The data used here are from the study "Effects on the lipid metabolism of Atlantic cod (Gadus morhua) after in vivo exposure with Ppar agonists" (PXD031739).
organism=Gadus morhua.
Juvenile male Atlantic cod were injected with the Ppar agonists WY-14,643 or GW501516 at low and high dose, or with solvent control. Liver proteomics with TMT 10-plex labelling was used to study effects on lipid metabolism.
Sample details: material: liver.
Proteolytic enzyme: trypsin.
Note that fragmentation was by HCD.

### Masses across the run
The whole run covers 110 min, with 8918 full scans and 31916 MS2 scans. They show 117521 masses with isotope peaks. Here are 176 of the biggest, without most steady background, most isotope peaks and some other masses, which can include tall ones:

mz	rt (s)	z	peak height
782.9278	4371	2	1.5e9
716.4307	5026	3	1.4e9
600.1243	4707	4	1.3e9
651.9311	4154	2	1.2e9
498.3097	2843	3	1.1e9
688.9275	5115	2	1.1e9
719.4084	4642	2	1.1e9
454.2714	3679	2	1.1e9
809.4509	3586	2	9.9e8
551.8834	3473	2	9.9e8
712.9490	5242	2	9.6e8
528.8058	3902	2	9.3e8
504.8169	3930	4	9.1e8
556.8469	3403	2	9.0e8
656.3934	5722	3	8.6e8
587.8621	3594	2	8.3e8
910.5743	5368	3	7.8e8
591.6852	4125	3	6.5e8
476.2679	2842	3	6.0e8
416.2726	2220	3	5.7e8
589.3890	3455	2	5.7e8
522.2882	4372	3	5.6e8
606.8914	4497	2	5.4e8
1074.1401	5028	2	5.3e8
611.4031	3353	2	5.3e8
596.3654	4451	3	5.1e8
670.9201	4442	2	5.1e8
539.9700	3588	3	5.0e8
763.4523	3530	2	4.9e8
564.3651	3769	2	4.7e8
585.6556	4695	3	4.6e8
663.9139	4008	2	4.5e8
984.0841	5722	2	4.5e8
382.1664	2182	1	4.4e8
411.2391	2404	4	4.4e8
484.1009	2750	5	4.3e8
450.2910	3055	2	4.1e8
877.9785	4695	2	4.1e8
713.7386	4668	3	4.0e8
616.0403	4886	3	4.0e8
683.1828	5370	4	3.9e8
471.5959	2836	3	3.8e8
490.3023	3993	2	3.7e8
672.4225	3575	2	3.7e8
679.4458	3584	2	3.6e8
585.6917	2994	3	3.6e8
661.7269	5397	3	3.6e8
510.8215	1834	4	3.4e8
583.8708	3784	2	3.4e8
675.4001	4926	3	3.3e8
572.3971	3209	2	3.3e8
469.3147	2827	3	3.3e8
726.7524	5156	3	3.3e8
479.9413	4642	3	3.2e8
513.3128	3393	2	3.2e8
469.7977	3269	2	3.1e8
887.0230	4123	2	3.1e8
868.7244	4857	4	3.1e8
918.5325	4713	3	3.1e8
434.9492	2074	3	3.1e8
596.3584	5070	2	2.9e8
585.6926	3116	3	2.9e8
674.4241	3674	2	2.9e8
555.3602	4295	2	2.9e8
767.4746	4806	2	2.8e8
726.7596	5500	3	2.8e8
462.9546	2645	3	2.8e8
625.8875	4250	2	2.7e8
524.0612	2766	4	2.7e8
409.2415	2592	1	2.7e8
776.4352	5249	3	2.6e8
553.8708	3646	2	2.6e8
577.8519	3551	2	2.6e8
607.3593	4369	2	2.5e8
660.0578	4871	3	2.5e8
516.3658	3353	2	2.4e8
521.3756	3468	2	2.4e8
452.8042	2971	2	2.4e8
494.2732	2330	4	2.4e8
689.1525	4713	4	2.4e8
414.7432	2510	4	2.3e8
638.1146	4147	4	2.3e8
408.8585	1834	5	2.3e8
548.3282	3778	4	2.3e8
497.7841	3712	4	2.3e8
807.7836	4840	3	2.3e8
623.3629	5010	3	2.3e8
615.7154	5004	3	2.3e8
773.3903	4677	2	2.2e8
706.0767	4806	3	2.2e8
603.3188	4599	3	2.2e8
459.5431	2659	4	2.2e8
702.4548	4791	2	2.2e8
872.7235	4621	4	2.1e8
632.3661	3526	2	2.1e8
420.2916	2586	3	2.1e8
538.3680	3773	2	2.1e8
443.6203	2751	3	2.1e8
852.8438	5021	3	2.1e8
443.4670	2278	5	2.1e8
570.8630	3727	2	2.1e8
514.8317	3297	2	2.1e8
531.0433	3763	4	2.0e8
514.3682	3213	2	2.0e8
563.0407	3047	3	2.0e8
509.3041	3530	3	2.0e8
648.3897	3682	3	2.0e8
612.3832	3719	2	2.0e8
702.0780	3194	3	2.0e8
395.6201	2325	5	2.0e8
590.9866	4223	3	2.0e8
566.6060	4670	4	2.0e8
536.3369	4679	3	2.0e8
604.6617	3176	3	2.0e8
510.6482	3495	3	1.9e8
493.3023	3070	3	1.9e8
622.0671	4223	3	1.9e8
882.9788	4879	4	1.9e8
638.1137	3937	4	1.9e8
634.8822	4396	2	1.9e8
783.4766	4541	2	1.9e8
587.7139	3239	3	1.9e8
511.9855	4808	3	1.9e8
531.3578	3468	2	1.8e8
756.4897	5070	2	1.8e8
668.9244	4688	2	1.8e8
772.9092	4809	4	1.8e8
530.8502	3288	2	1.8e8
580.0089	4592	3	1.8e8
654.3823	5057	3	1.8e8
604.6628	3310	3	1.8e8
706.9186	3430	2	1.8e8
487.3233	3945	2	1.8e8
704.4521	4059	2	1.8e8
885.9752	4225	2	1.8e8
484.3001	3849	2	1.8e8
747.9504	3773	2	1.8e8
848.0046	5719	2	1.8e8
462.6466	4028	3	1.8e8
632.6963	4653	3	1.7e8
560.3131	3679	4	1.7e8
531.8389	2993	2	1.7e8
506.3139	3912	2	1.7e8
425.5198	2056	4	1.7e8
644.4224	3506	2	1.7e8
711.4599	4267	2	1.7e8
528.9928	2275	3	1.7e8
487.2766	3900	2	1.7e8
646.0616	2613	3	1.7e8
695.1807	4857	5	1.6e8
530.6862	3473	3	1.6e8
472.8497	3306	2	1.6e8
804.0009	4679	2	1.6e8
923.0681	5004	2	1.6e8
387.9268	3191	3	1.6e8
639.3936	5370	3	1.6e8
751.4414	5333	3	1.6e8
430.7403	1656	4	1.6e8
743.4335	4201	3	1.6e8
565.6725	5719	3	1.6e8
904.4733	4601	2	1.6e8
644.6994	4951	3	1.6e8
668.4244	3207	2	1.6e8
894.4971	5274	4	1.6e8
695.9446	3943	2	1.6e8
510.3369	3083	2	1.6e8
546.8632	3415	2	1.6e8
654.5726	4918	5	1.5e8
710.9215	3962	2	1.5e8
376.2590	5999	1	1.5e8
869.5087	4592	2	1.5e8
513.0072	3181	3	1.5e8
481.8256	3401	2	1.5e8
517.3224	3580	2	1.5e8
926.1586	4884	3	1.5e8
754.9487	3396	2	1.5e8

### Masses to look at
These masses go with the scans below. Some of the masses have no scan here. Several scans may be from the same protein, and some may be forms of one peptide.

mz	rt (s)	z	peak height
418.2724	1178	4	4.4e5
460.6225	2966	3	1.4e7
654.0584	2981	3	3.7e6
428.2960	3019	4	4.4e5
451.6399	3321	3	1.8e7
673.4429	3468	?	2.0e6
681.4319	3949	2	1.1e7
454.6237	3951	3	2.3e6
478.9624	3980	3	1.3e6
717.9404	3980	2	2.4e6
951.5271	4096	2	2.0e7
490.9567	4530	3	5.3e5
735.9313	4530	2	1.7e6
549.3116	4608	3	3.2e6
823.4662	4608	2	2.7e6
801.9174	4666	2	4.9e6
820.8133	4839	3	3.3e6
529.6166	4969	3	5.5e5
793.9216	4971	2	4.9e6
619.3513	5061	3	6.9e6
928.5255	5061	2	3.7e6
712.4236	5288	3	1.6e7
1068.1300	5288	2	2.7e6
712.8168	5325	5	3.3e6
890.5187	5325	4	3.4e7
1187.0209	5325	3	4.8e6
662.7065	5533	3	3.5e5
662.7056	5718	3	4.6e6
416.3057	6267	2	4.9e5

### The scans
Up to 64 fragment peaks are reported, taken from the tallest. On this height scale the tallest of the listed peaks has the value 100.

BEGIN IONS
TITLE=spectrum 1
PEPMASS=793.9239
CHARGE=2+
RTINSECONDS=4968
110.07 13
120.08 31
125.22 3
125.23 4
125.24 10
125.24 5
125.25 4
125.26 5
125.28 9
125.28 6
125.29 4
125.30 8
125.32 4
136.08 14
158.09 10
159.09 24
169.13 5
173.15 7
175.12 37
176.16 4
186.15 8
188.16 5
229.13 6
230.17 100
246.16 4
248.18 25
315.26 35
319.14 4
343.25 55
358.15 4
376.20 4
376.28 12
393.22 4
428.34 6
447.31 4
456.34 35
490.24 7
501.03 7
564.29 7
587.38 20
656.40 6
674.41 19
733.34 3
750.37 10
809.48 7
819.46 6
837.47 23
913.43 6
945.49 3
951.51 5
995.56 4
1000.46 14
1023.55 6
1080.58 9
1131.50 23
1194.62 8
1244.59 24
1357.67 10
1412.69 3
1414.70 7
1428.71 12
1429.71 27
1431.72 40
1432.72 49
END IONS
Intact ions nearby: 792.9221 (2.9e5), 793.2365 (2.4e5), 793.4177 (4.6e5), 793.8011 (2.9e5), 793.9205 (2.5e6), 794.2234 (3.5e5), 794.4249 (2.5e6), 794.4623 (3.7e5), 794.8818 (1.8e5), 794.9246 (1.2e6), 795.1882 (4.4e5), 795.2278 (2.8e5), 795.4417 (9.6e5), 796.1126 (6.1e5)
Peak labels: 120.08 is immonium F, 136.08 is immonium Y, 158.09 is y1-NH3, 159.09 is immonium W, 175.12 is y1, 229.13 is y2-NH3, 230.17 is tag ion, 246.16 is y2, 315.26 is a1, 319.14 is int(GNF), 343.25 is b1, 358.15 is int(WGN), 376.20 is y3-NH3, 393.22 is y3, 428.34 is a2, 456.34 is b2, 490.24 is y4-NH3, 564.29 is y5, 587.38 is b3, 656.40 is b4-H2O, 674.41 is b4, 733.34 is y6-NH3, 750.37 is y6, 809.48 is a5, 819.46 is b5-H2O, 837.47 is b5, 913.43 is y7, 995.56 is a6, 1000.46 is y8, 1023.55 is b6, 1080.58 is b7, 1131.50 is y9, 1194.62 is b8, 1244.59 is y10
Hits:
#1 (+229.16)-LLMSYWGNFAR [0.99]
From: Carboxylic ester hydrolase (LOC115551024, A0A8C4ZSF0)

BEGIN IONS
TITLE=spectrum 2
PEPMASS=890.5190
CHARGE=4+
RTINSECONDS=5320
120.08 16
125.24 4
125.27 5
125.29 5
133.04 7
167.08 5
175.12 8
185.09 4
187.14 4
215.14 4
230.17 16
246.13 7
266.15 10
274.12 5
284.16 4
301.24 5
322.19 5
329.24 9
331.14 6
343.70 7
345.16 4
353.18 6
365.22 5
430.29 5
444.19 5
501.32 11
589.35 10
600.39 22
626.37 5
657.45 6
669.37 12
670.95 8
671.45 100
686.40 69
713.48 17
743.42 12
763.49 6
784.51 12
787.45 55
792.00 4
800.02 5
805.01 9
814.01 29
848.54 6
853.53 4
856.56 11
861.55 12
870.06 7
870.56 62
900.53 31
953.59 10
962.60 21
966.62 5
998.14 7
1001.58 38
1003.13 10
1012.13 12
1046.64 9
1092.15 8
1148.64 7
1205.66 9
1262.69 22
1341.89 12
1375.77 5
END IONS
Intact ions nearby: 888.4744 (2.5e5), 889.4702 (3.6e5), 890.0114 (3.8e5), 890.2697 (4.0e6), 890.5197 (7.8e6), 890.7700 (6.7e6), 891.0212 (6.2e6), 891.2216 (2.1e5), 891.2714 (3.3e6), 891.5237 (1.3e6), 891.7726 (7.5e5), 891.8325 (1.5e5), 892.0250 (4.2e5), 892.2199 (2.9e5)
Peak labels: 120.08 is immonium F, 133.04 is immonium C(cam), 167.08 is int(PS-H2O), 175.12 is y1, 185.09 is int(PS), 187.14 is int(TL-CO), 215.14 is int(TL), 230.17 is tag ion, 246.13 is int(C(+57.02)L-CO), 266.15 is int(PPA), 274.12 is int(C(+57.02)L), 284.16 is int(PSV), 301.24 is a1, 322.19 is y2, 329.24 is b1, 331.14 is int(C(+57.02)LG), 343.70 is y6²⁺, 365.22 is int(PPAV), 430.29 is b2, 444.19 is int(PSVC(+57.02)), 501.32 is b3, 589.35 is y5, 600.39 is b4, 669.37 is y6-NH3, 671.45 is b9²⁺, 686.40 is y6, 713.48 is b5, 763.49 is b11²⁺, 784.51 is b6, 787.45 is y7, 805.01 is b12-H2O²⁺, 814.01 is b12²⁺, 853.53 is b7-H2O, 861.55 is b13-H2O²⁺, 870.56 is b13²⁺, 900.53 is y8, 953.59 is b15-H2O²⁺, 962.60 is b15²⁺, 966.62 is b8-H2O, 1001.58 is y9, 1003.13 is b16-H2O²⁺, 1012.13 is b16²⁺, 1092.15 is b17²⁺, 1148.64 is y10, 1205.66 is y11, 1262.69 is y12, 1341.89 is b9, 1375.77 is y13
Hits:
#1 (+229.16)-VTAVLASLK(+229.16)PSTLPSVC(+57.02)LGGFTITPPAVFR picked at isotope +1 [0.99]
From: Nucleophosmin 1a (npm1a, A0A8C5C793)

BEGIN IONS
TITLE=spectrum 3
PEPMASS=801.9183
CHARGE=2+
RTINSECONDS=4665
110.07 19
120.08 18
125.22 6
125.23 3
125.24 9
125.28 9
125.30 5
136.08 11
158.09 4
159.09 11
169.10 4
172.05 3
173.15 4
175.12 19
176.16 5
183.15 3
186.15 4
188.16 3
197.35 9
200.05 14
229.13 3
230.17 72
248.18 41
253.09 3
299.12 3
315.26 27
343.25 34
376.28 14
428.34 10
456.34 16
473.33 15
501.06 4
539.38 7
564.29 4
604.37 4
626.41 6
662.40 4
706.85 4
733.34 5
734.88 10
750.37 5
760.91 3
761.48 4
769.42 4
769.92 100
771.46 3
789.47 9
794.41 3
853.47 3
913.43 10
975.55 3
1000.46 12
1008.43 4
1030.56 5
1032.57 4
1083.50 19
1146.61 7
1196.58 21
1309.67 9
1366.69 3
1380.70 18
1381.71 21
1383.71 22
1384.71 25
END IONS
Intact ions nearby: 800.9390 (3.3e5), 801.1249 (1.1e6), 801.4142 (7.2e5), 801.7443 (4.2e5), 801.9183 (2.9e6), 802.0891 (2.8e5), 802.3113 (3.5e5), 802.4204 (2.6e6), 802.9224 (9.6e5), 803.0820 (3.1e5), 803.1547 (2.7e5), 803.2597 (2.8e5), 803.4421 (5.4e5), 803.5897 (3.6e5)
Against scan 1, the neutral mass is about 15.99 Da heavier. Recurring here: scan 1's b1, b2, y1, y5, y6, y7 and y8. Shifted by that mass: that scan's b5 to 853.47.
Peak labels: 120.08 is immonium F, 136.08 is immonium Y, 158.09 is y1-NH3, 159.09 is immonium W, 175.12 is y1, 229.13 is y2-NH3, 230.17 is tag ion, 315.26 is a1, 343.25 is b1, 428.34 is a2, 456.34 is b2, 539.38 is b3-CH4SO, 564.29 is y5, 626.41 is b4-CH4SO, 733.34 is y6-NH3, 750.37 is y6, 769.92 is parent-CH4SO²⁺, 789.47 is b5-CH4SO, 853.47 is b5, 913.43 is y7, 975.55 is b6-CH4SO, 1000.46 is y8, 1032.57 is b7-CH4SO, 1083.50 is y9-CH4SO, 1146.61 is b8-CH4SO, 1196.58 is y10-CH4SO
Hits:
#1 (+229.16)-LLM(+15.99)SYWGNFAR [0.99]
From: Carboxylic ester hydrolase (LOC115551024, A0A8C4ZSF0)

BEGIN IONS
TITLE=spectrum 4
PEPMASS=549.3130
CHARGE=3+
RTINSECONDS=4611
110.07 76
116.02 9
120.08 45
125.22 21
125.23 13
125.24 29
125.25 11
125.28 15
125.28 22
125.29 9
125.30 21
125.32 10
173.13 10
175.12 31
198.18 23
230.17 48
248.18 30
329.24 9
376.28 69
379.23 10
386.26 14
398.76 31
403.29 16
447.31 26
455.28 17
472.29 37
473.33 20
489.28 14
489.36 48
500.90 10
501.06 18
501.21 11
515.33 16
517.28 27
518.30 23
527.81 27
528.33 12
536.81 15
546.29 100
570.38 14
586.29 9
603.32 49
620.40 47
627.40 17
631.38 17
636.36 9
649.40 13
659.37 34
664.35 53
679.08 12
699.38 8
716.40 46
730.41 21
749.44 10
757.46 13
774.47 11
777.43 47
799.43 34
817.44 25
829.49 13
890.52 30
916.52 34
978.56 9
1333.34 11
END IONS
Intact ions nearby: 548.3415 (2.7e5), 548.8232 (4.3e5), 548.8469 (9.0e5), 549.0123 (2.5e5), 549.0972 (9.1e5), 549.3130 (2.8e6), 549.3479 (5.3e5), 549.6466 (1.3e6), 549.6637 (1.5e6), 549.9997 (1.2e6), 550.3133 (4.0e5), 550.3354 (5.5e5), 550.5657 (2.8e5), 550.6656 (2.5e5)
Peak labels: 175.12 is y1, 230.17 is tag ion, 329.24 is b1, 386.26 is b2, 489.28 is y4, 518.30 is a3, 546.29 is b3, 586.29 is y5-NH3, 603.32 is y5, 631.38 is a4, 659.37 is b4, 699.38 is y6-NH3, 716.40 is y6, 730.41 is b5, 799.43 is b6-H2O, 817.44 is b6, 829.49 is y7, 916.52 is y8
Hits:
#1 (+229.16)-VGC(+57.02)IASLLNSNIR [0.99]
From: long-chain-fatty-acid--CoA ligase (A0A8C5F929)

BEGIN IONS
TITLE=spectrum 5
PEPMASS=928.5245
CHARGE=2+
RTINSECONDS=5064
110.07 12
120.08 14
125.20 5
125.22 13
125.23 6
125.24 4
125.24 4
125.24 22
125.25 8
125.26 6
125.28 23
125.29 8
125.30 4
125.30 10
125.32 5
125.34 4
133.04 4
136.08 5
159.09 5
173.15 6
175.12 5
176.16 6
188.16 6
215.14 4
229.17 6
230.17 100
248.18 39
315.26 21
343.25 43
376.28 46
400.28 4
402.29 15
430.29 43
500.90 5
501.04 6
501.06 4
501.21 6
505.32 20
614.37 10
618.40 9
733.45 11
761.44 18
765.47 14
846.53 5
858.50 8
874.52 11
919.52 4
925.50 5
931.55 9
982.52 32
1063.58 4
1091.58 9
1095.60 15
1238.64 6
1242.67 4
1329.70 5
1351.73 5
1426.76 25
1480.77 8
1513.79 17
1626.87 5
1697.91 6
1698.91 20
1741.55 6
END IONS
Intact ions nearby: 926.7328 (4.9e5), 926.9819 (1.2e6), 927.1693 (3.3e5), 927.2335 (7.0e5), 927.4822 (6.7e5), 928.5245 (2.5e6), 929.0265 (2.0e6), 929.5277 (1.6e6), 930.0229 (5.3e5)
Peak labels: 120.08 is immonium F, 133.04 is immonium C(cam), 230.17 is tag ion, 315.26 is a1, 343.25 is b1, 376.28 is y1, 402.29 is a2, 430.29 is b2, 505.32 is y2, 614.37 is b4, 618.40 is y3, 733.45 is a5, 761.44 is b5, 765.47 is y4, 846.53 is a6, 874.52 is b6, 919.52 is parent-H2O²⁺, 925.50 is y5, 931.55 is b7, 982.52 is y6, 1063.58 is a8, 1091.58 is b8, 1095.60 is y7, 1238.64 is b9, 1242.67 is y8, 1329.70 is y9, 1351.73 is b10, 1426.76 is y10, 1480.77 is b11, 1513.79 is y11
Hits:
#1 (+229.16)-LSPSFLGC(+57.02)FLEK(+229.16) [0.99]
From: long-chain-fatty-acid--CoA ligase (A0A8C5F929)

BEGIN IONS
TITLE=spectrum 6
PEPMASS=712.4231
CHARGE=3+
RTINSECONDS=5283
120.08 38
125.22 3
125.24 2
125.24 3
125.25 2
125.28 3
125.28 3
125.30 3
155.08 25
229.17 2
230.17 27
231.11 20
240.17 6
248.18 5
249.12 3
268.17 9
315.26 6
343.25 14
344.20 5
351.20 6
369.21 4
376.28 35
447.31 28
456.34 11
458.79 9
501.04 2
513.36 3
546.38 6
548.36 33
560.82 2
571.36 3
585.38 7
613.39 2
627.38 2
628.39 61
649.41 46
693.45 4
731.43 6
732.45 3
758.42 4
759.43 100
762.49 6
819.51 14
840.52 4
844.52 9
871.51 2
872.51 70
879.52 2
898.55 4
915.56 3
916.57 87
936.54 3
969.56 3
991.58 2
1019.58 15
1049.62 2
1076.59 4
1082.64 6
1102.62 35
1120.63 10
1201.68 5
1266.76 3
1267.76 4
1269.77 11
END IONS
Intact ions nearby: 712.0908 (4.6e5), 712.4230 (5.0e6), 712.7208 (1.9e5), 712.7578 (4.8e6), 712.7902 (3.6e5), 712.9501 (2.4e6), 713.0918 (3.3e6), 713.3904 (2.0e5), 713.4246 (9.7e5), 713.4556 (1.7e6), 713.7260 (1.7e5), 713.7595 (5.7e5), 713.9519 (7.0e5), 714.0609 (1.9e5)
Peak labels: 120.08 is immonium F, 155.08 is int(PG), 230.17 is tag ion, 231.11 is int(FT-H2O), 249.12 is int(FT), 268.17 is int(PGI), 315.26 is a1, 343.25 is b1, 369.21 is int(PGIT), 376.28 is y1, 447.31 is y2, 456.34 is b2, 458.79 is y7²⁺, 513.36 is b3, 548.36 is y3, 628.39 is b4, 649.41 is y4, 731.43 is a5, 759.43 is b5, 762.49 is y5, 819.51 is y6, 844.52 is a6, 872.51 is b6, 898.55 is y7-H2O, 916.57 is y7, 991.58 is a7, 1019.58 is b7, 1102.62 is b8-H2O, 1120.63 is b8, 1201.68 is b9-H2O
Hits:
#1 (+229.16)-LLGDMIFTVPGITTAK(+229.16) [0.99]
From: Carboxylic ester hydrolase (LOC115551024, A0A8C4ZSF0)
Likely also present: (+229.16)-ILEFFGLK(+229.16) (2+), giving 546.38 is y3, 585.38 is b3, 693.45 is y4, 732.45 is b4, 840.52 is y5, 879.52 is b5, 936.54 is b6, 969.56 is y6, 1049.62 is b7, 1082.64 is y7

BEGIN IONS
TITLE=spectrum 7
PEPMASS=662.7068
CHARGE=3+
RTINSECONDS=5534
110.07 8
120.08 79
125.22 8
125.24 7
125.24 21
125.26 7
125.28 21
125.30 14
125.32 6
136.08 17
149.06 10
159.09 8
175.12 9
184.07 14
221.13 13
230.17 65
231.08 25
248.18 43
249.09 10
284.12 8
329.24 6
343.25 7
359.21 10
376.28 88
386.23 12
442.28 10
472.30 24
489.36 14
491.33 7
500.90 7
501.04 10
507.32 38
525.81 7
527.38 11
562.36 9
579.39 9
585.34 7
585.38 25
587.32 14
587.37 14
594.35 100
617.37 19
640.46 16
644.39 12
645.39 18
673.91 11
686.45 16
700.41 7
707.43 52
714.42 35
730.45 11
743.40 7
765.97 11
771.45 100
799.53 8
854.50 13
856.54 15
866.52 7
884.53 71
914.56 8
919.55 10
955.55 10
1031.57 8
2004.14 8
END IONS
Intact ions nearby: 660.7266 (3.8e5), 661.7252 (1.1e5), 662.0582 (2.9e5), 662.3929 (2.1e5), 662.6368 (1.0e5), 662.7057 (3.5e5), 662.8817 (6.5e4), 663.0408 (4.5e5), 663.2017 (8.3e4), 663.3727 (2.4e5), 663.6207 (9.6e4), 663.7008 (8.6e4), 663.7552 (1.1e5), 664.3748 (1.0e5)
Peak labels: 120.08 is immonium F, 230.17 is tag ion, 231.08 is int(M(+15.99)T-H2O), 249.09 is int(M(+15.99)T), 359.21 is b1, 376.28 is y1, 472.30 is b2, 507.32 is y2, 585.38 is b3, 594.35 is y3, 707.43 is y4, 714.42 is b4, 771.45 is b5, 854.50 is y5, 856.54 is a6, 866.52 is b6-H2O, 884.53 is b6, 955.55 is y6, 1031.57 is b7
Hits:
#1 (+229.16)-ELLEGLM(+15.99)TFLSMK(+229.16) [0.99]
From: Carboxylic ester hydrolase (LOC115551024, A0A8C4ZSF0)

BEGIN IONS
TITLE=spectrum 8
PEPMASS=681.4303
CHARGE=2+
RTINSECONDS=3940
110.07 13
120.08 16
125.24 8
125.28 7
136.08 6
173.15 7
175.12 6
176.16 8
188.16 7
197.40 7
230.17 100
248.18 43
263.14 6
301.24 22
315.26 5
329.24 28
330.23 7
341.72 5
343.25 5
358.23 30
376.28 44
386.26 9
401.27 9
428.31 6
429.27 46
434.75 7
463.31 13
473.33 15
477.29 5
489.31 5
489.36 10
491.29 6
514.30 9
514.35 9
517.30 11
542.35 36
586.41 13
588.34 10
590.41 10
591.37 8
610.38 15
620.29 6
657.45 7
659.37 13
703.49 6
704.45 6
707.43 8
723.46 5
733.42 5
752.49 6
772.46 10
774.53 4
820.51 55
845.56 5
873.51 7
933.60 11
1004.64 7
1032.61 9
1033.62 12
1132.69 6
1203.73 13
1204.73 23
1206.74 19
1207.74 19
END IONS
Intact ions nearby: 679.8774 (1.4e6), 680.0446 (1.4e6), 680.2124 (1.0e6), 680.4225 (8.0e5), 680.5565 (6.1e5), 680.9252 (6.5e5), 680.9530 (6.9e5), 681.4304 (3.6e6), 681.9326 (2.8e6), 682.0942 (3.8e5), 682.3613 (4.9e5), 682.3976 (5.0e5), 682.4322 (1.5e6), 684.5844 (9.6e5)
Peak labels: 230.17 is tag ion, 301.24 is a1, 329.24 is b1, 376.28 is y1, 386.26 is b2, 489.31 is a3, 489.36 is y2, 517.30 is b3, 588.34 is b4, 590.41 is y3, 659.37 is b5, 703.49 is y4, 772.46 is b6, 774.53 is y5, 845.56 is y6, 873.51 is b7, 1033.62 is y8
Hits:
#1 (+229.16)-VGMAALTLK(+229.16) [0.95]
From: long-chain-fatty-acid--CoA ligase (A0A8C5F929)

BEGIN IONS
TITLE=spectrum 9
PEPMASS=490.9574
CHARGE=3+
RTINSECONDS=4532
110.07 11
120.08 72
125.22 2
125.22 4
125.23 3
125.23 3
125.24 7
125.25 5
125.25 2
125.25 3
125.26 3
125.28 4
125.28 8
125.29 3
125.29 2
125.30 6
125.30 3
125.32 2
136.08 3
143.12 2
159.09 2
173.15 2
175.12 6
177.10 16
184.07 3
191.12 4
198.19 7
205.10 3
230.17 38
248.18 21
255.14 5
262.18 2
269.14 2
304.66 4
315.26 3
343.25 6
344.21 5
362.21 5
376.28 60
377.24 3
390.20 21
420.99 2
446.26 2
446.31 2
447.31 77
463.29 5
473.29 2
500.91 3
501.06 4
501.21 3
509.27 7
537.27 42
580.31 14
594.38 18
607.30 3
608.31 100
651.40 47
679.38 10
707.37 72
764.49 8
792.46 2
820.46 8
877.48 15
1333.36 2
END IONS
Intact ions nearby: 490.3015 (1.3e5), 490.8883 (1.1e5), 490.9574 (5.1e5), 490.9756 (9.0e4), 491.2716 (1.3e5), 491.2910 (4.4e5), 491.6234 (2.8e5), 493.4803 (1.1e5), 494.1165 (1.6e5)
Peak labels: 120.08 is immonium F, 177.10 is int(GF-CO), 205.10 is int(GF), 230.17 is tag ion, 362.21 is a1, 376.28 is y1, 390.20 is b1, 447.31 is y2, 509.27 is a2, 537.27 is b2, 580.31 is a3, 594.38 is y3, 608.31 is b3, 651.40 is y4, 679.38 is a4, 707.37 is b4, 764.49 is y5, 792.46 is a5, 820.46 is b5, 877.48 is b6
Hits:
#1 (+229.16)-C(+57.02)FAVLGFAK(+229.16) [0.99]
From: X-ray repair complementing defective repair in Chinese hamster cells 5 (A0A8C5FH35)

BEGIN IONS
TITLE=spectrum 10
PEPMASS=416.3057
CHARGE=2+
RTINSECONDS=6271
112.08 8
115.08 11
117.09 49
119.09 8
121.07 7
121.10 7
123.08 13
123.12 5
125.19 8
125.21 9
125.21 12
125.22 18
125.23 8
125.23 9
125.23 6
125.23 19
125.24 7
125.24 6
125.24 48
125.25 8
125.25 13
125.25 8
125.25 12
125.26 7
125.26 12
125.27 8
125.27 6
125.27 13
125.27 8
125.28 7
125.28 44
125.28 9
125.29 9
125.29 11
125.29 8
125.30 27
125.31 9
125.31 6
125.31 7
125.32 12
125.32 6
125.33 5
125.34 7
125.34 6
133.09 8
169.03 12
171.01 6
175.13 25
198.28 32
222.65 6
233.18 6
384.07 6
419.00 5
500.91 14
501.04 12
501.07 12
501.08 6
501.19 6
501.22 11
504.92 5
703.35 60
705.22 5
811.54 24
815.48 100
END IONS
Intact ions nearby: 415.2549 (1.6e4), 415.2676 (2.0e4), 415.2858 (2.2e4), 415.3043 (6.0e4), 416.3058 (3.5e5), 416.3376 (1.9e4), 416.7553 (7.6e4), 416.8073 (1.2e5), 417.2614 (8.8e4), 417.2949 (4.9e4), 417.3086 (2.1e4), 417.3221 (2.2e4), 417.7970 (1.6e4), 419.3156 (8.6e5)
Peak labels: no ion series assigned
Hits: unidentified

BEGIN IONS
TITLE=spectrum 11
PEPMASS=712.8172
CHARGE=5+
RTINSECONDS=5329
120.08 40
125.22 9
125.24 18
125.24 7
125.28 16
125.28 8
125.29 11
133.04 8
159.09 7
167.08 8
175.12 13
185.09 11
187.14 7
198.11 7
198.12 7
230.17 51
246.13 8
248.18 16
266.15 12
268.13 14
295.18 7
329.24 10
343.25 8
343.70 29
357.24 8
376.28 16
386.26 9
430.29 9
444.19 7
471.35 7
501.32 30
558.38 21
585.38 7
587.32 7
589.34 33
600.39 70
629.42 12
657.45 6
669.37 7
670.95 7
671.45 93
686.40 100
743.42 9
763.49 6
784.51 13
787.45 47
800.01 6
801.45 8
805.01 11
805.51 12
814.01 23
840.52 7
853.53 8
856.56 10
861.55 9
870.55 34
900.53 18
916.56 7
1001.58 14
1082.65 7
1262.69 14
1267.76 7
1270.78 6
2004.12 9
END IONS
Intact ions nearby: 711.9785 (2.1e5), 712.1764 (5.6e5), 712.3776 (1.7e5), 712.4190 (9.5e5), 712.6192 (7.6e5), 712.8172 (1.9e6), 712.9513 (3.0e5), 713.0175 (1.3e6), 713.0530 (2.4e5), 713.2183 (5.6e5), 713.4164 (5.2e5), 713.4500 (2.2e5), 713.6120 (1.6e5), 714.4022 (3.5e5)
Peak labels: 120.08 is immonium F, 133.04 is immonium C(cam), 167.08 is int(PS-H2O), 175.12 is y1, 185.09 is int(PS), 230.17 is tag ion, 266.15 is int(PPA), 295.18 is y5²⁺, 329.24 is b1, 343.70 is y6²⁺, 430.29 is b2, 444.19 is int(PSVC(+57.02)), 471.35 is int(LK(+229.16)), 501.32 is b3, 558.38 is int(SLK(+229.16)), 589.34 is y5, 600.39 is b4, 629.42 is int(ASLK(+229.16)), 669.37 is y6-NH3, 671.45 is b9²⁺, 686.40 is y6, 763.49 is b11²⁺, 784.51 is b6, 787.45 is y7, 805.01 is b12-H2O²⁺, 805.51 is b12-H2O²⁺ 13C, 814.01 is b12²⁺, 853.53 is b7-H2O, 861.55 is b13-H2O²⁺, 870.55 is b13²⁺, 900.53 is y8, 1001.58 is y9, 1262.69 is y12
Hits:
#1 (+229.16)-VTAVLASLK(+229.16)PSTLPSVC(+57.02)LGGFTITPPAVFR picked at isotope +2 [0.99]
From: Nucleophosmin 1a (npm1a, A0A8C5C793)

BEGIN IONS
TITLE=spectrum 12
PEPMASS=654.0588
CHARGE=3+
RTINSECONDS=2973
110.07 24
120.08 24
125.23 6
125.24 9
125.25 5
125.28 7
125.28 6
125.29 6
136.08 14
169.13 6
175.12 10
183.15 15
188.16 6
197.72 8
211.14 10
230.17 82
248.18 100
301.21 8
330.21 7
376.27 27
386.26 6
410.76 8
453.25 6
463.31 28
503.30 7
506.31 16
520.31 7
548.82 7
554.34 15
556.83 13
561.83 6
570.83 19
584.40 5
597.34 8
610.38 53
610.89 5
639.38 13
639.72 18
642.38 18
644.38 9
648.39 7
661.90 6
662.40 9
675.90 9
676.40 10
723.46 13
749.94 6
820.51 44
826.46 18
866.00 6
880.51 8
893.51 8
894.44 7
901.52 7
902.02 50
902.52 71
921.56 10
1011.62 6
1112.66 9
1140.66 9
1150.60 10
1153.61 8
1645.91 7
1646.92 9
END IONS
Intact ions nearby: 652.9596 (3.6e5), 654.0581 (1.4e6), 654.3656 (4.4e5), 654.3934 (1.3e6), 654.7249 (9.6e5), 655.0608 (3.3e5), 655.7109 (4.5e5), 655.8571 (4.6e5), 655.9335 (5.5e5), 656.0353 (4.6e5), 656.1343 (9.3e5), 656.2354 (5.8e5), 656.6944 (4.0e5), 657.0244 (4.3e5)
Peak labels: 120.08 is immonium F, 230.17 is tag ion, 330.21 is b4²⁺, 376.27 is y1, 410.76 is y5²⁺, 463.31 is y2, 503.30 is b3, 520.31 is b8²⁺, 561.83 is b9-H2O²⁺, 570.83 is b9²⁺, 610.38 is y3, 642.38 is b4-NH3, 675.90 is b11²⁺, 676.40 is b11²⁺ 13C, 723.46 is y4, 820.51 is y5, 826.46 is b6-NH3, 921.56 is y6, 1112.66 is a9, 1140.66 is b9
Hits:
#1 (+229.16)-SSVRPSPVTPIFSK(+229.16) [0.99]
From: Uncharacterized protein (A0A8C5FXL9)

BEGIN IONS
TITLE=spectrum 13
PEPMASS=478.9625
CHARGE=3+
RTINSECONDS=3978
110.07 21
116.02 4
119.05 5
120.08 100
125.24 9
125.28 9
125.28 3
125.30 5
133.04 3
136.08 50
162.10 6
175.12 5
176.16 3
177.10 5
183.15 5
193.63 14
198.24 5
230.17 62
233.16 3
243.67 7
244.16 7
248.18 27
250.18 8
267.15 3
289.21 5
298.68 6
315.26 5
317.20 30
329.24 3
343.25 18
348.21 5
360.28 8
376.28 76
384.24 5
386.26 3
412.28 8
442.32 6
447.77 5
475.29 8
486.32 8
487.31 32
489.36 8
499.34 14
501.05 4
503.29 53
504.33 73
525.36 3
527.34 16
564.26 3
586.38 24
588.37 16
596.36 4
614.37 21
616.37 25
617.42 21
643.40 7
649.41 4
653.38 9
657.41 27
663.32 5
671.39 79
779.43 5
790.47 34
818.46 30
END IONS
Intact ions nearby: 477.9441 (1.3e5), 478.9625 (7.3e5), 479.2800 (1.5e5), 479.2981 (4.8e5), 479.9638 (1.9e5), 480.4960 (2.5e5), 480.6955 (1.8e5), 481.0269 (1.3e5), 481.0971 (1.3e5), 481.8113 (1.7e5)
Peak labels: 120.08 is immonium F, 230.17 is tag ion, 244.16 is y2-NH3²⁺, 289.21 is a1, 317.20 is b1, 376.28 is y1, 386.26 is a2, 486.32 is y2-H2O, 487.31 is y2-NH3, 499.34 is a3, 504.33 is y2, 527.34 is b3, 586.38 is a4, 596.36 is b4-H2O, 614.37 is b4, 617.42 is y3, 643.40 is a5, 653.38 is b5-H2O, 671.39 is b5, 790.47 is a6, 818.46 is b6
Hits:
#1 (+229.16)-SPISGFLQK(+229.16) [0.99]
From: Methylmalonyl-CoA epimerase, mitochondrial (mcee, A0A8C4ZH05)

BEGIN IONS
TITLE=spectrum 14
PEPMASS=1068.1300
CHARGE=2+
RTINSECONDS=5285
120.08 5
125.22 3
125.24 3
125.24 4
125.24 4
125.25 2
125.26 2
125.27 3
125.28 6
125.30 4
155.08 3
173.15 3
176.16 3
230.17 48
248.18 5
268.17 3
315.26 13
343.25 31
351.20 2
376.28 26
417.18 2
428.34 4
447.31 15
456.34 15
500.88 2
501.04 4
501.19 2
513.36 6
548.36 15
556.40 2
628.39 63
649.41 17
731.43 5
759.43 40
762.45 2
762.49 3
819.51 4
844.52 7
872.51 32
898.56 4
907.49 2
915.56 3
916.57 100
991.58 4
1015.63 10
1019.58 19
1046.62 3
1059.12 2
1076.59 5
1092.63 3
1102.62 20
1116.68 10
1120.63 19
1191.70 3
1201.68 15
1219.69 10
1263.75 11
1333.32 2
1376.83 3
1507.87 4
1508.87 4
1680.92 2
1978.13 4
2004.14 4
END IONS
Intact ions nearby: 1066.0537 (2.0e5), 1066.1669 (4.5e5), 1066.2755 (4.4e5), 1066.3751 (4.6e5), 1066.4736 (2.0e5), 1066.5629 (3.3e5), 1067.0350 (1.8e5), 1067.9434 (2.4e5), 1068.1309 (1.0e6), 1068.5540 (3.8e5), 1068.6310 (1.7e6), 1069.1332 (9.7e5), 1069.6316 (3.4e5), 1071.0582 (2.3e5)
The same neutral mass as scan 6, in a different charge state and at about the same time. Recurring here: that scan's b8, y1, y2, y3, y4, y5, y6 and y7.
Peak labels: 120.08 is immonium F, 155.08 is int(PG), 230.17 is tag ion, 268.17 is int(PGI), 315.26 is a1, 343.25 is b1, 376.28 is y1, 417.18 is int(LGDM), 428.34 is a2, 447.31 is y2, 456.34 is b2, 513.36 is b3, 548.36 is y3, 628.39 is b4, 649.41 is y4, 731.43 is a5, 759.43 is b5, 762.49 is y5, 819.51 is y6, 844.52 is a6, 872.51 is b6, 898.56 is y7-H2O, 916.57 is y7, 991.58 is a7, 1015.63 is y8, 1019.58 is b7, 1059.12 is parent-H2O²⁺, 1092.63 is a8, 1102.62 is b8-H2O, 1116.68 is y9, 1120.63 is b8, 1191.70 is a9, 1201.68 is b9-H2O, 1219.69 is b9, 1263.75 is y10, 1376.83 is y11, 1507.87 is y12, 1508.87 is y12 13C
Hits:
#1 (+229.16)-LLGDMIFTVPGITTAK(+229.16) [0.99]
From: Carboxylic ester hydrolase (LOC115551024, A0A8C4ZSF0)

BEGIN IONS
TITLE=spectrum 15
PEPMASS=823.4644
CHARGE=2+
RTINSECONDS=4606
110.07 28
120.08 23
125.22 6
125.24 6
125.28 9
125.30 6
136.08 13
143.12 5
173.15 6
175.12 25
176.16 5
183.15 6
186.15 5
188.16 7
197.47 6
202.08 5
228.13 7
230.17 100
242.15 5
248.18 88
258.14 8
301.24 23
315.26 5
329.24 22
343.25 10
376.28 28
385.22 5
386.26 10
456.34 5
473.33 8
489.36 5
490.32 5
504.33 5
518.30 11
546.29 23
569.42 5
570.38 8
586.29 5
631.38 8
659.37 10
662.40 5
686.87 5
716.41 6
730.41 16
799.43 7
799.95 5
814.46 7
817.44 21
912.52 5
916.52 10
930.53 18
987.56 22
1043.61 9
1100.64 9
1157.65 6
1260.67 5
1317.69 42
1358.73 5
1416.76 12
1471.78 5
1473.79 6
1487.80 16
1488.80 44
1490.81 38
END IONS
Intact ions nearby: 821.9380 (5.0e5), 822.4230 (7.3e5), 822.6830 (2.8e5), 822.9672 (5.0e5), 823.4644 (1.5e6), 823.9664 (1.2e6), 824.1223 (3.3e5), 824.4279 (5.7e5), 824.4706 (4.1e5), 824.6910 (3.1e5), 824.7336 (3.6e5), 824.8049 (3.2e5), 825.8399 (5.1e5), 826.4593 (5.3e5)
Same neutral mass as scan 4, at another charge and at about the same time. Shared peaks include scan 4's b2, b3, b4, b5, b6, y1, y6 and y8.
Peak labels: 175.12 is y1, 230.17 is tag ion, 301.24 is a1, 329.24 is b1, 385.22 is y3-NH3, 386.26 is b2, 518.30 is a3, 546.29 is b3, 586.29 is y5-NH3, 631.38 is a4, 659.37 is b4, 716.41 is y6, 730.41 is b5, 799.43 is b6-H2O, 814.46 is parent-H2O²⁺, 817.44 is b6, 912.52 is b7-H2O, 916.52 is y8, 930.53 is b7, 987.56 is y9, 1043.61 is b8, 1100.64 is y10, 1157.65 is b9, 1260.67 is y11, 1317.69 is y12, 1358.73 is b11
Hits:
#1 (+229.16)-VGC(+57.02)IASLLNSNIR [0.99]
From: long-chain-fatty-acid--CoA ligase (A0A8C5F929)

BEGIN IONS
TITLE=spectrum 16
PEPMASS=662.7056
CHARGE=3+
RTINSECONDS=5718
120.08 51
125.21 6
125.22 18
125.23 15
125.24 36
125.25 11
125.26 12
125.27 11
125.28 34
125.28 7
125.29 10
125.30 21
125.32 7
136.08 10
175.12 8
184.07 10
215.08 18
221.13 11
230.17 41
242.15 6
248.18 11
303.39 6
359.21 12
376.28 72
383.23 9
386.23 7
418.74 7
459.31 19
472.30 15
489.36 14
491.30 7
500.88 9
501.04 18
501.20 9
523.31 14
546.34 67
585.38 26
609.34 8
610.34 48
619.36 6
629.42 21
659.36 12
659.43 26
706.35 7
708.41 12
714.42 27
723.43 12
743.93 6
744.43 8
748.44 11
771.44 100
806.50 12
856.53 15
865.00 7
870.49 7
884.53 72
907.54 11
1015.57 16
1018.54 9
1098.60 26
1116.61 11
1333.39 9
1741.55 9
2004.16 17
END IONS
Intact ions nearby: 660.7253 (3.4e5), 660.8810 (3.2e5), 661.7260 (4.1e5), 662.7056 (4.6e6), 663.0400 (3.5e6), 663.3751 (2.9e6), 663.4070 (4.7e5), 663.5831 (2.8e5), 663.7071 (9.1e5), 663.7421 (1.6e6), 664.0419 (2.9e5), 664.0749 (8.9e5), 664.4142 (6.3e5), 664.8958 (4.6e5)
The same precursor as scan 7, but 3 min later. A modification may sit on another residue here, which would move the fragments between the two sites. Recurring here: scan 7's b1, b2, b3, b4, b5, b6 and y1.
Peak labels: 120.08 is immonium F, 230.17 is tag ion, 359.21 is b1, 376.28 is y1, 459.31 is y2-CH4SO, 472.30 is b2, 523.31 is y2, 546.34 is y3-CH4SO, 585.38 is b3, 610.34 is y3, 659.43 is y4-CH4SO, 714.42 is b4, 723.43 is y4, 771.44 is b5, 806.50 is y5-CH4SO, 856.53 is a6, 870.49 is y5, 884.53 is b6, 907.54 is y6-CH4SO, 1015.57 is b7, 1098.60 is b8-H2O, 1116.61 is b8
Hits:
#1 (+229.16)-ELLEGLMTFLSM(+15.99)K(+229.16) [0.99]
From: Carboxylic ester hydrolase (LOC115551024, A0A8C4ZSF0)

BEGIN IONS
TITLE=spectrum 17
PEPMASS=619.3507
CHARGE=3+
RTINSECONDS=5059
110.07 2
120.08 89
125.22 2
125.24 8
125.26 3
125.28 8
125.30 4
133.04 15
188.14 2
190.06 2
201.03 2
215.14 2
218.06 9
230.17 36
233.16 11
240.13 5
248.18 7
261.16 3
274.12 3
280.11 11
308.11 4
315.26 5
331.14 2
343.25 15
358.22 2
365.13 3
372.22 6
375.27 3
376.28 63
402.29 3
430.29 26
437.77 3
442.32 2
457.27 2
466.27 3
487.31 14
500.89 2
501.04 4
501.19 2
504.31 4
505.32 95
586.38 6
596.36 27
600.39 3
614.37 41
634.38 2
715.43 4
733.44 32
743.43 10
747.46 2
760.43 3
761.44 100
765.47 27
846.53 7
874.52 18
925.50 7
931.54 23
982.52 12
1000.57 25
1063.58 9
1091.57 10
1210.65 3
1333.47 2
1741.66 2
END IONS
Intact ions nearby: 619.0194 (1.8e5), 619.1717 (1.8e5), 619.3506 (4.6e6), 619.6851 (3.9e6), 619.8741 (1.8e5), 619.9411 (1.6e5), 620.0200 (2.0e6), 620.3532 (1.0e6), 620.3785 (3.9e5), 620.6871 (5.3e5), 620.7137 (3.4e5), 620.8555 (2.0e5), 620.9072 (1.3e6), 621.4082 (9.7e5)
The same neutral mass as scan 5, in a different charge state and at about the same time. The peaks in common include scan 5's b6, b7, b8, y1, y2, y4, y5 and y6.
Peak labels: 120.08 is immonium F, 133.04 is immonium C(cam), 190.06 is int(GC(+57.02)-CO), 218.06 is int(GC(+57.02)), 230.17 is tag ion, 233.16 is int(FL-CO), 261.16 is int(FL), 280.11 is int(C(+57.02)F-CO), 308.11 is int(C(+57.02)F), 315.26 is a1, 331.14 is int(LGC(+57.02)), 343.25 is b1, 365.13 is int(GC(+57.02)F), 376.28 is y1, 402.29 is a2, 430.29 is b2, 487.31 is y2-H2O, 505.32 is y2, 586.38 is a4, 596.36 is b4-H2O, 600.39 is y3-H2O, 614.37 is b4, 733.44 is a5, 743.43 is b5-H2O, 747.46 is y4-H2O, 761.44 is b5, 765.47 is y4, 846.53 is a6, 874.52 is b6, 925.50 is y5, 931.54 is b7, 982.52 is y6, 1063.58 is a8, 1091.57 is b8
Hits:
#1 (+229.16)-LSPSFLGC(+57.02)FLEK(+229.16) [0.99]
From: long-chain-fatty-acid--CoA ligase (A0A8C5F929)

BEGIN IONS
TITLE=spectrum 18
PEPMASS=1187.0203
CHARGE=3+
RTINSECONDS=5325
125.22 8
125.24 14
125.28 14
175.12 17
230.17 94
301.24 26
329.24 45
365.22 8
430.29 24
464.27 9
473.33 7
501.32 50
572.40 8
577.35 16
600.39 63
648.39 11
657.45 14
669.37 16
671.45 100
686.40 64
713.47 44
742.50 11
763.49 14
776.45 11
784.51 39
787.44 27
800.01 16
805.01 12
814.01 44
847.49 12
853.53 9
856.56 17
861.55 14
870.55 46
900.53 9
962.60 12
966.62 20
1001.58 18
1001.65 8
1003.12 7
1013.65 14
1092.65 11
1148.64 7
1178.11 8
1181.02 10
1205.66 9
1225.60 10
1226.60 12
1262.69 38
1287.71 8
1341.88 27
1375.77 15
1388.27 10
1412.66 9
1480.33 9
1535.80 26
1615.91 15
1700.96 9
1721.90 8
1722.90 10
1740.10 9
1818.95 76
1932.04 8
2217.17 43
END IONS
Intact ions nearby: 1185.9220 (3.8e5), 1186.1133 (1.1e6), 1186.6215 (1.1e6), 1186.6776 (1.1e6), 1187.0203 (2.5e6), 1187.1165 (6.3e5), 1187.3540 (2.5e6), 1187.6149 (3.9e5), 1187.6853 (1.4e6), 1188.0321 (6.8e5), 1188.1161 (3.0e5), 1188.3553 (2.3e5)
Peak labels: 175.12 is y1, 230.17 is tag ion, 301.24 is a1, 329.24 is b1, 365.22 is int(PPAV), 430.29 is b2, 473.33 is a3, 501.32 is b3, 572.40 is a4, 600.39 is b4, 669.37 is y6-NH3, 671.45 is b9²⁺, 686.40 is y6, 713.47 is b5, 763.49 is b11²⁺, 784.51 is b6, 787.44 is y7, 805.01 is b12-H2O²⁺, 814.01 is b12²⁺, 853.53 is b7-H2O, 861.55 is b13-H2O²⁺, 870.55 is b13²⁺, 900.53 is y8, 962.60 is b15²⁺, 966.62 is b8-H2O, 1001.58 is y9, 1003.12 is b16-H2O²⁺, 1148.64 is y10, 1181.02 is parent-NH3³⁺, 1205.66 is y11, 1262.69 is y12, 1287.71 is y22²⁺, 1341.88 is b9, 1375.77 is y13, 1535.80 is y14, 1721.90 is y16, 1722.90 is y16 13C, 1740.10 is b13, 1818.95 is y17, 1932.04 is y18, 2217.17 is y21
Hits:
#1 (+229.16)-VTAVLASLK(+229.16)PSTLPSVC(+57.02)LGGFTITPPAVFR picked at isotope +1 [0.99]
From: Nucleophosmin 1a (npm1a, A0A8C5C793)

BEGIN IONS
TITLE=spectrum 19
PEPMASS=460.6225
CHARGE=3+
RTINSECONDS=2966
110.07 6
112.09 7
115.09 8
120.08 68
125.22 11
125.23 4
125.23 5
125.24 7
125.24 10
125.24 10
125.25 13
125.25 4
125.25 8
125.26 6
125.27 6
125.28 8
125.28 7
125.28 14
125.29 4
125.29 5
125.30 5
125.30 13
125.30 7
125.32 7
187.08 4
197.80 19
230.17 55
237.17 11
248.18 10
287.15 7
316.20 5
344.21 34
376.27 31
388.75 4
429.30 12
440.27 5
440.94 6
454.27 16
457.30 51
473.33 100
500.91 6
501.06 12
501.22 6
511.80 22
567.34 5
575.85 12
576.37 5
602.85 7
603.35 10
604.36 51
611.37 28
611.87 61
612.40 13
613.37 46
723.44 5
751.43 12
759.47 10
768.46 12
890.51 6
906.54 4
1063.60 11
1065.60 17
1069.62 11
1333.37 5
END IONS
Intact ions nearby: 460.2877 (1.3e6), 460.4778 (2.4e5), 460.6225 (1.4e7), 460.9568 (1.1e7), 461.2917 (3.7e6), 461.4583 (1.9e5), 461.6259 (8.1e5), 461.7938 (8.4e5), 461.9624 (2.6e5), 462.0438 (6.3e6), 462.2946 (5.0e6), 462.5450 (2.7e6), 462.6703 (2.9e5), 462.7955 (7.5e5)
Peak labels: 112.09 is immonium R-NH3, 120.08 is immonium F, 230.17 is tag ion, 237.17 is y2²⁺, 344.21 is b1, 376.27 is y1, 388.75 is y4²⁺, 429.30 is a2, 440.27 is b2-NH3, 454.27 is b5²⁺, 457.30 is b2, 473.33 is y2, 576.37 is a3, 604.36 is b3, 612.40 is y3-NH3, 723.44 is a4, 751.43 is b4, 759.47 is y4-NH3, 890.51 is b5-NH3, 906.54 is y5-NH3
Hits:
#1 (+229.16)-NLFFRPK(+229.16) [0.99]
From: Caspase-6 (A0A8C5F9A5)

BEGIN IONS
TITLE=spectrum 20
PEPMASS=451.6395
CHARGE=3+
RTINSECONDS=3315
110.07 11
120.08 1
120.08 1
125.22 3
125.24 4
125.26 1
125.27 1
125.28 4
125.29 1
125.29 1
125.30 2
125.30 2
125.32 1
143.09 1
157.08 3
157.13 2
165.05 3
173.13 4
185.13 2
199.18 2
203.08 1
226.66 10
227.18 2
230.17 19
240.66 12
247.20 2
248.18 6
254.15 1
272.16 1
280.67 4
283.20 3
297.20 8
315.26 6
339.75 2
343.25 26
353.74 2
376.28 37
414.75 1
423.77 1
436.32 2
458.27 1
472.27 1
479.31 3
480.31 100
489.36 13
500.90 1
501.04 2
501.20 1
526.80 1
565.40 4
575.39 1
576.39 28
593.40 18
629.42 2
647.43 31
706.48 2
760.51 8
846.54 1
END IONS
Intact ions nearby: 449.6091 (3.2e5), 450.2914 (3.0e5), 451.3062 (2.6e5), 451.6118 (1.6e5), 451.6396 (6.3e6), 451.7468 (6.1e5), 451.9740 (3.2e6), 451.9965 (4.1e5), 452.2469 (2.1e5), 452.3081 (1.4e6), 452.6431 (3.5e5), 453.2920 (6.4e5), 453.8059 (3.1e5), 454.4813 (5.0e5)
Peak labels: 110.07 is immonium H, 157.13 is int(LA-CO), 185.13 is int(LA), 199.18 is int(IL-CO), 227.18 is int(IL), 230.17 is tag ion, 240.66 is b2²⁺, 254.15 is int(LAS-H2O), 272.16 is int(LAS), 297.20 is b3²⁺, 315.26 is a1, 343.25 is b1, 353.74 is b4²⁺, 376.28 is y1, 423.77 is b6-H2O²⁺, 480.31 is b2, 489.36 is y2, 565.40 is a3, 575.39 is b3-H2O, 576.39 is y3, 593.40 is b3, 629.42 is y4-H2O, 647.43 is y4, 706.48 is b4, 760.51 is y5, 846.54 is b6-H2O
Hits:
#1 (+229.16)-LHILASIK(+229.16) [0.99]
From: Nucleophosmin 1a (npm1a, A0A8C5C793)

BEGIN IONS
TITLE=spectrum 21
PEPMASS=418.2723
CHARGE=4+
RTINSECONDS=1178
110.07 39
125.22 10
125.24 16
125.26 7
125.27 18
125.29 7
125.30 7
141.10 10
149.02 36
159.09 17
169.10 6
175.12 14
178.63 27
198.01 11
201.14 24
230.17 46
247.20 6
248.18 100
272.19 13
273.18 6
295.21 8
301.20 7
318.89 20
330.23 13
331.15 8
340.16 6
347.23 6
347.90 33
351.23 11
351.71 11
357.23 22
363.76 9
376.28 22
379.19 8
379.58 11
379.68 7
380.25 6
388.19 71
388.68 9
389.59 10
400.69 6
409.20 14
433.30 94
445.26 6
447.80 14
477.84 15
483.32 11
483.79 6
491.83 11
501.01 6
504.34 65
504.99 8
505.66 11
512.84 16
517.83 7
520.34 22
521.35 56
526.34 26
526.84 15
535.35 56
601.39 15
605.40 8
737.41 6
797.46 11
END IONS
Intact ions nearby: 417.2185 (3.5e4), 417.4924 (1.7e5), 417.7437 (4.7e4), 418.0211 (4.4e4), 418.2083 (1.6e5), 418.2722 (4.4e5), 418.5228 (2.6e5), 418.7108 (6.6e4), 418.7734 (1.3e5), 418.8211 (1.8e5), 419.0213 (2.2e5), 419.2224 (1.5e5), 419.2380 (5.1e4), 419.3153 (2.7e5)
Peak labels: 230.17 is tag ion, 301.20 is y4²⁺, 357.23 is b6³⁺, 363.76 is b2-NH3²⁺, 376.28 is y1, 389.59 is b7³⁺, 433.30 is y2, 447.80 is b4-NH3²⁺, 483.32 is b5-NH3²⁺, 491.83 is b5²⁺, 504.34 is y3, 526.34 is b6-H2O²⁺, 526.84 is b6-NH3²⁺, 535.35 is b6²⁺, 601.39 is y4
Hits:
#1 (+229.16)-K(+229.16)RPAASPAGK(+229.16) [0.70]
#2 none of these [0.30]
From: Nucleophosmin 1a (npm1a, A0A8C5C793), if the peptide is right

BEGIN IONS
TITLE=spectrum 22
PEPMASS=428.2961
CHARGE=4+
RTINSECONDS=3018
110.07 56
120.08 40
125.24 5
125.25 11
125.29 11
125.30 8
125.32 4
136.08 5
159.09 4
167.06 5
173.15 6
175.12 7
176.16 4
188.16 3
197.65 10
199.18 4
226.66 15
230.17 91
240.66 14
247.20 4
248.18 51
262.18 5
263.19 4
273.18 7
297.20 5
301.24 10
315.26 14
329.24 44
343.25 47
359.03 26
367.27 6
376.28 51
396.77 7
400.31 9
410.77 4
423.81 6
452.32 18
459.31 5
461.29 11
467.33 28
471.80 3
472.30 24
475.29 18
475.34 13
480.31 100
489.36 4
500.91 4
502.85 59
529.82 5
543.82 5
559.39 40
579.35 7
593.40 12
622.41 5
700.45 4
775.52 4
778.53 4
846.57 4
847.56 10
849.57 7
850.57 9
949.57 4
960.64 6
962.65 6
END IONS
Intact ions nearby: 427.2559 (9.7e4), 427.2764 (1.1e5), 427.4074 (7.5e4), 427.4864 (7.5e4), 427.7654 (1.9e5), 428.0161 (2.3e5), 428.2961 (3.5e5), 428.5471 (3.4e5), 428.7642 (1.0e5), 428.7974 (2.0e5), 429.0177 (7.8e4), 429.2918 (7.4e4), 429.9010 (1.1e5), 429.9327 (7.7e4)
Against scan 20, this peptide measures about 357.26 Da heavier. Shared peaks include that scan's b1, b2, b2²⁺, b3, b3²⁺ and y1.
Peak labels: 110.07 is immonium H, 230.17 is tag ion, 240.66 is b2²⁺, 297.20 is b3²⁺, 315.26 is a1, 343.25 is b1, 367.27 is y2²⁺, 376.28 is y1, 423.81 is y3²⁺, 452.32 is a2, 467.33 is y4²⁺, 480.31 is b2, 502.85 is y5²⁺, 559.39 is y6²⁺, 593.40 is b3
Hits:
#1 (+229.16)-LHILASIK(+229.16)K(+229.16) [0.99]
From: Nucleophosmin 1a (npm1a, A0A8C5C793)

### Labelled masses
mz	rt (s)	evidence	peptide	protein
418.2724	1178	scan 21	(+229.16)-K(+229.16)RPAASPAGK(+229.16) (uncertain)	npm1a, if the peptide is right
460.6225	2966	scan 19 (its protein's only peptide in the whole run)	(+229.16)-NLFFRPK(+229.16)	Caspase-6 (A0A8C5F9A5) (rests on one peptide)
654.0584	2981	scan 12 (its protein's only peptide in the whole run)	(+229.16)-SSVRPSPVTPIFSK(+229.16)	Uncharacterized protein (A0A8C5FXL9) (rests on one peptide)
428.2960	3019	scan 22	(+229.16)-LHILASIK(+229.16)K(+229.16)	npm1a
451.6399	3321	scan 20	(+229.16)-LHILASIK(+229.16)	npm1a
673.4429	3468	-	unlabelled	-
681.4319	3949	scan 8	(+229.16)-VGMAALTLK(+229.16)	long-chain-fatty-acid--CoA ligase (A0A8C5F929)
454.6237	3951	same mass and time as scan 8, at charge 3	(+229.16)-VGMAALTLK(+229.16)	long-chain-fatty-acid--CoA ligase (A0A8C5F929)
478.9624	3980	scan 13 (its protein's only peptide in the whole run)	(+229.16)-SPISGFLQK(+229.16)	mcee (rests on one peptide)
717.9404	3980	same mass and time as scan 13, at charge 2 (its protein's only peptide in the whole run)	(+229.16)-SPISGFLQK(+229.16)	mcee (rests on one peptide)
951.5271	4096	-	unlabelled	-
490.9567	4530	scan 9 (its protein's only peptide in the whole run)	(+229.16)-C(+57.02)FAVLGFAK(+229.16)	X-ray repair complementing defective repair in Chinese hamster cells 5 (A0A8C5FH35) (rests on one peptide)
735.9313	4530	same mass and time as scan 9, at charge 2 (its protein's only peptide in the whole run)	(+229.16)-C(+57.02)FAVLGFAK(+229.16)	X-ray repair complementing defective repair in Chinese hamster cells 5 (A0A8C5FH35) (rests on one peptide)
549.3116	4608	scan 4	(+229.16)-VGC(+57.02)IASLLNSNIR	long-chain-fatty-acid--CoA ligase (A0A8C5F929)
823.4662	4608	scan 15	(+229.16)-VGC(+57.02)IASLLNSNIR	long-chain-fatty-acid--CoA ligase (A0A8C5F929)
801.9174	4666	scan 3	(+229.16)-LLM(+15.99)SYWGNFAR	Carboxylic ester hydrolase (A0A8C4ZSF0)
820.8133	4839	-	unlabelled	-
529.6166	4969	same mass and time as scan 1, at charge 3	(+229.16)-LLMSYWGNFAR	Carboxylic ester hydrolase (A0A8C4ZSF0)
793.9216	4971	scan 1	(+229.16)-LLMSYWGNFAR	Carboxylic ester hydrolase (A0A8C4ZSF0)
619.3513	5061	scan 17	(+229.16)-LSPSFLGC(+57.02)FLEK(+229.16)	long-chain-fatty-acid--CoA ligase (A0A8C5F929)
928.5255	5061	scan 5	(+229.16)-LSPSFLGC(+57.02)FLEK(+229.16)	long-chain-fatty-acid--CoA ligase (A0A8C5F929)
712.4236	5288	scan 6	(+229.16)-LLGDMIFTVPGITTAK(+229.16)	Carboxylic ester hydrolase (A0A8C4ZSF0)
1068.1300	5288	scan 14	(+229.16)-LLGDMIFTVPGITTAK(+229.16)	Carboxylic ester hydrolase (A0A8C4ZSF0)
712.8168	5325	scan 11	(+229.16)-VTAVLASLK(+229.16)PSTLPSVC(+57.02)LGGFTITPPAVFR picked at isotope +2	npm1a
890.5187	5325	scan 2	(+229.16)-VTAVLASLK(+229.16)PSTLPSVC(+57.02)LGGFTITPPAVFR picked at isotope +1	npm1a
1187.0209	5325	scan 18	(+229.16)-VTAVLASLK(+229.16)PSTLPSVC(+57.02)LGGFTITPPAVFR picked at isotope +1	npm1a
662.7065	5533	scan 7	(+229.16)-ELLEGLM(+15.99)TFLSMK(+229.16)	Carboxylic ester hydrolase (A0A8C4ZSF0)
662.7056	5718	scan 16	(+229.16)-ELLEGLMTFLSM(+15.99)K(+229.16)	Carboxylic ester hydrolase (A0A8C4ZSF0)
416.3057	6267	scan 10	unlabelled	-

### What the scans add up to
- Scans 1, 3, 6, 7, 14 and 16: 3 peptides of Carboxylic ester hydrolase (LOC115551024, A0A8C4ZSF0). These scans cover residues 97-109, 405-420 and 486-496 of its 561 residues.
- Scans 2, 11, 18, 20 and 22: 3 peptides of Nucleophosmin 1a (npm1a, A0A8C5C793). These scans cover residues 69-98 and 242-250 of its 289 residues. Scan 21 may belong here too.
- Scans 4, 5, 8, 15 and 17: 3 peptides of long-chain-fatty-acid--CoA ligase (A0A8C5F929). These scans cover residues 71-82, 147-159 and 542-550 of its 637 residues.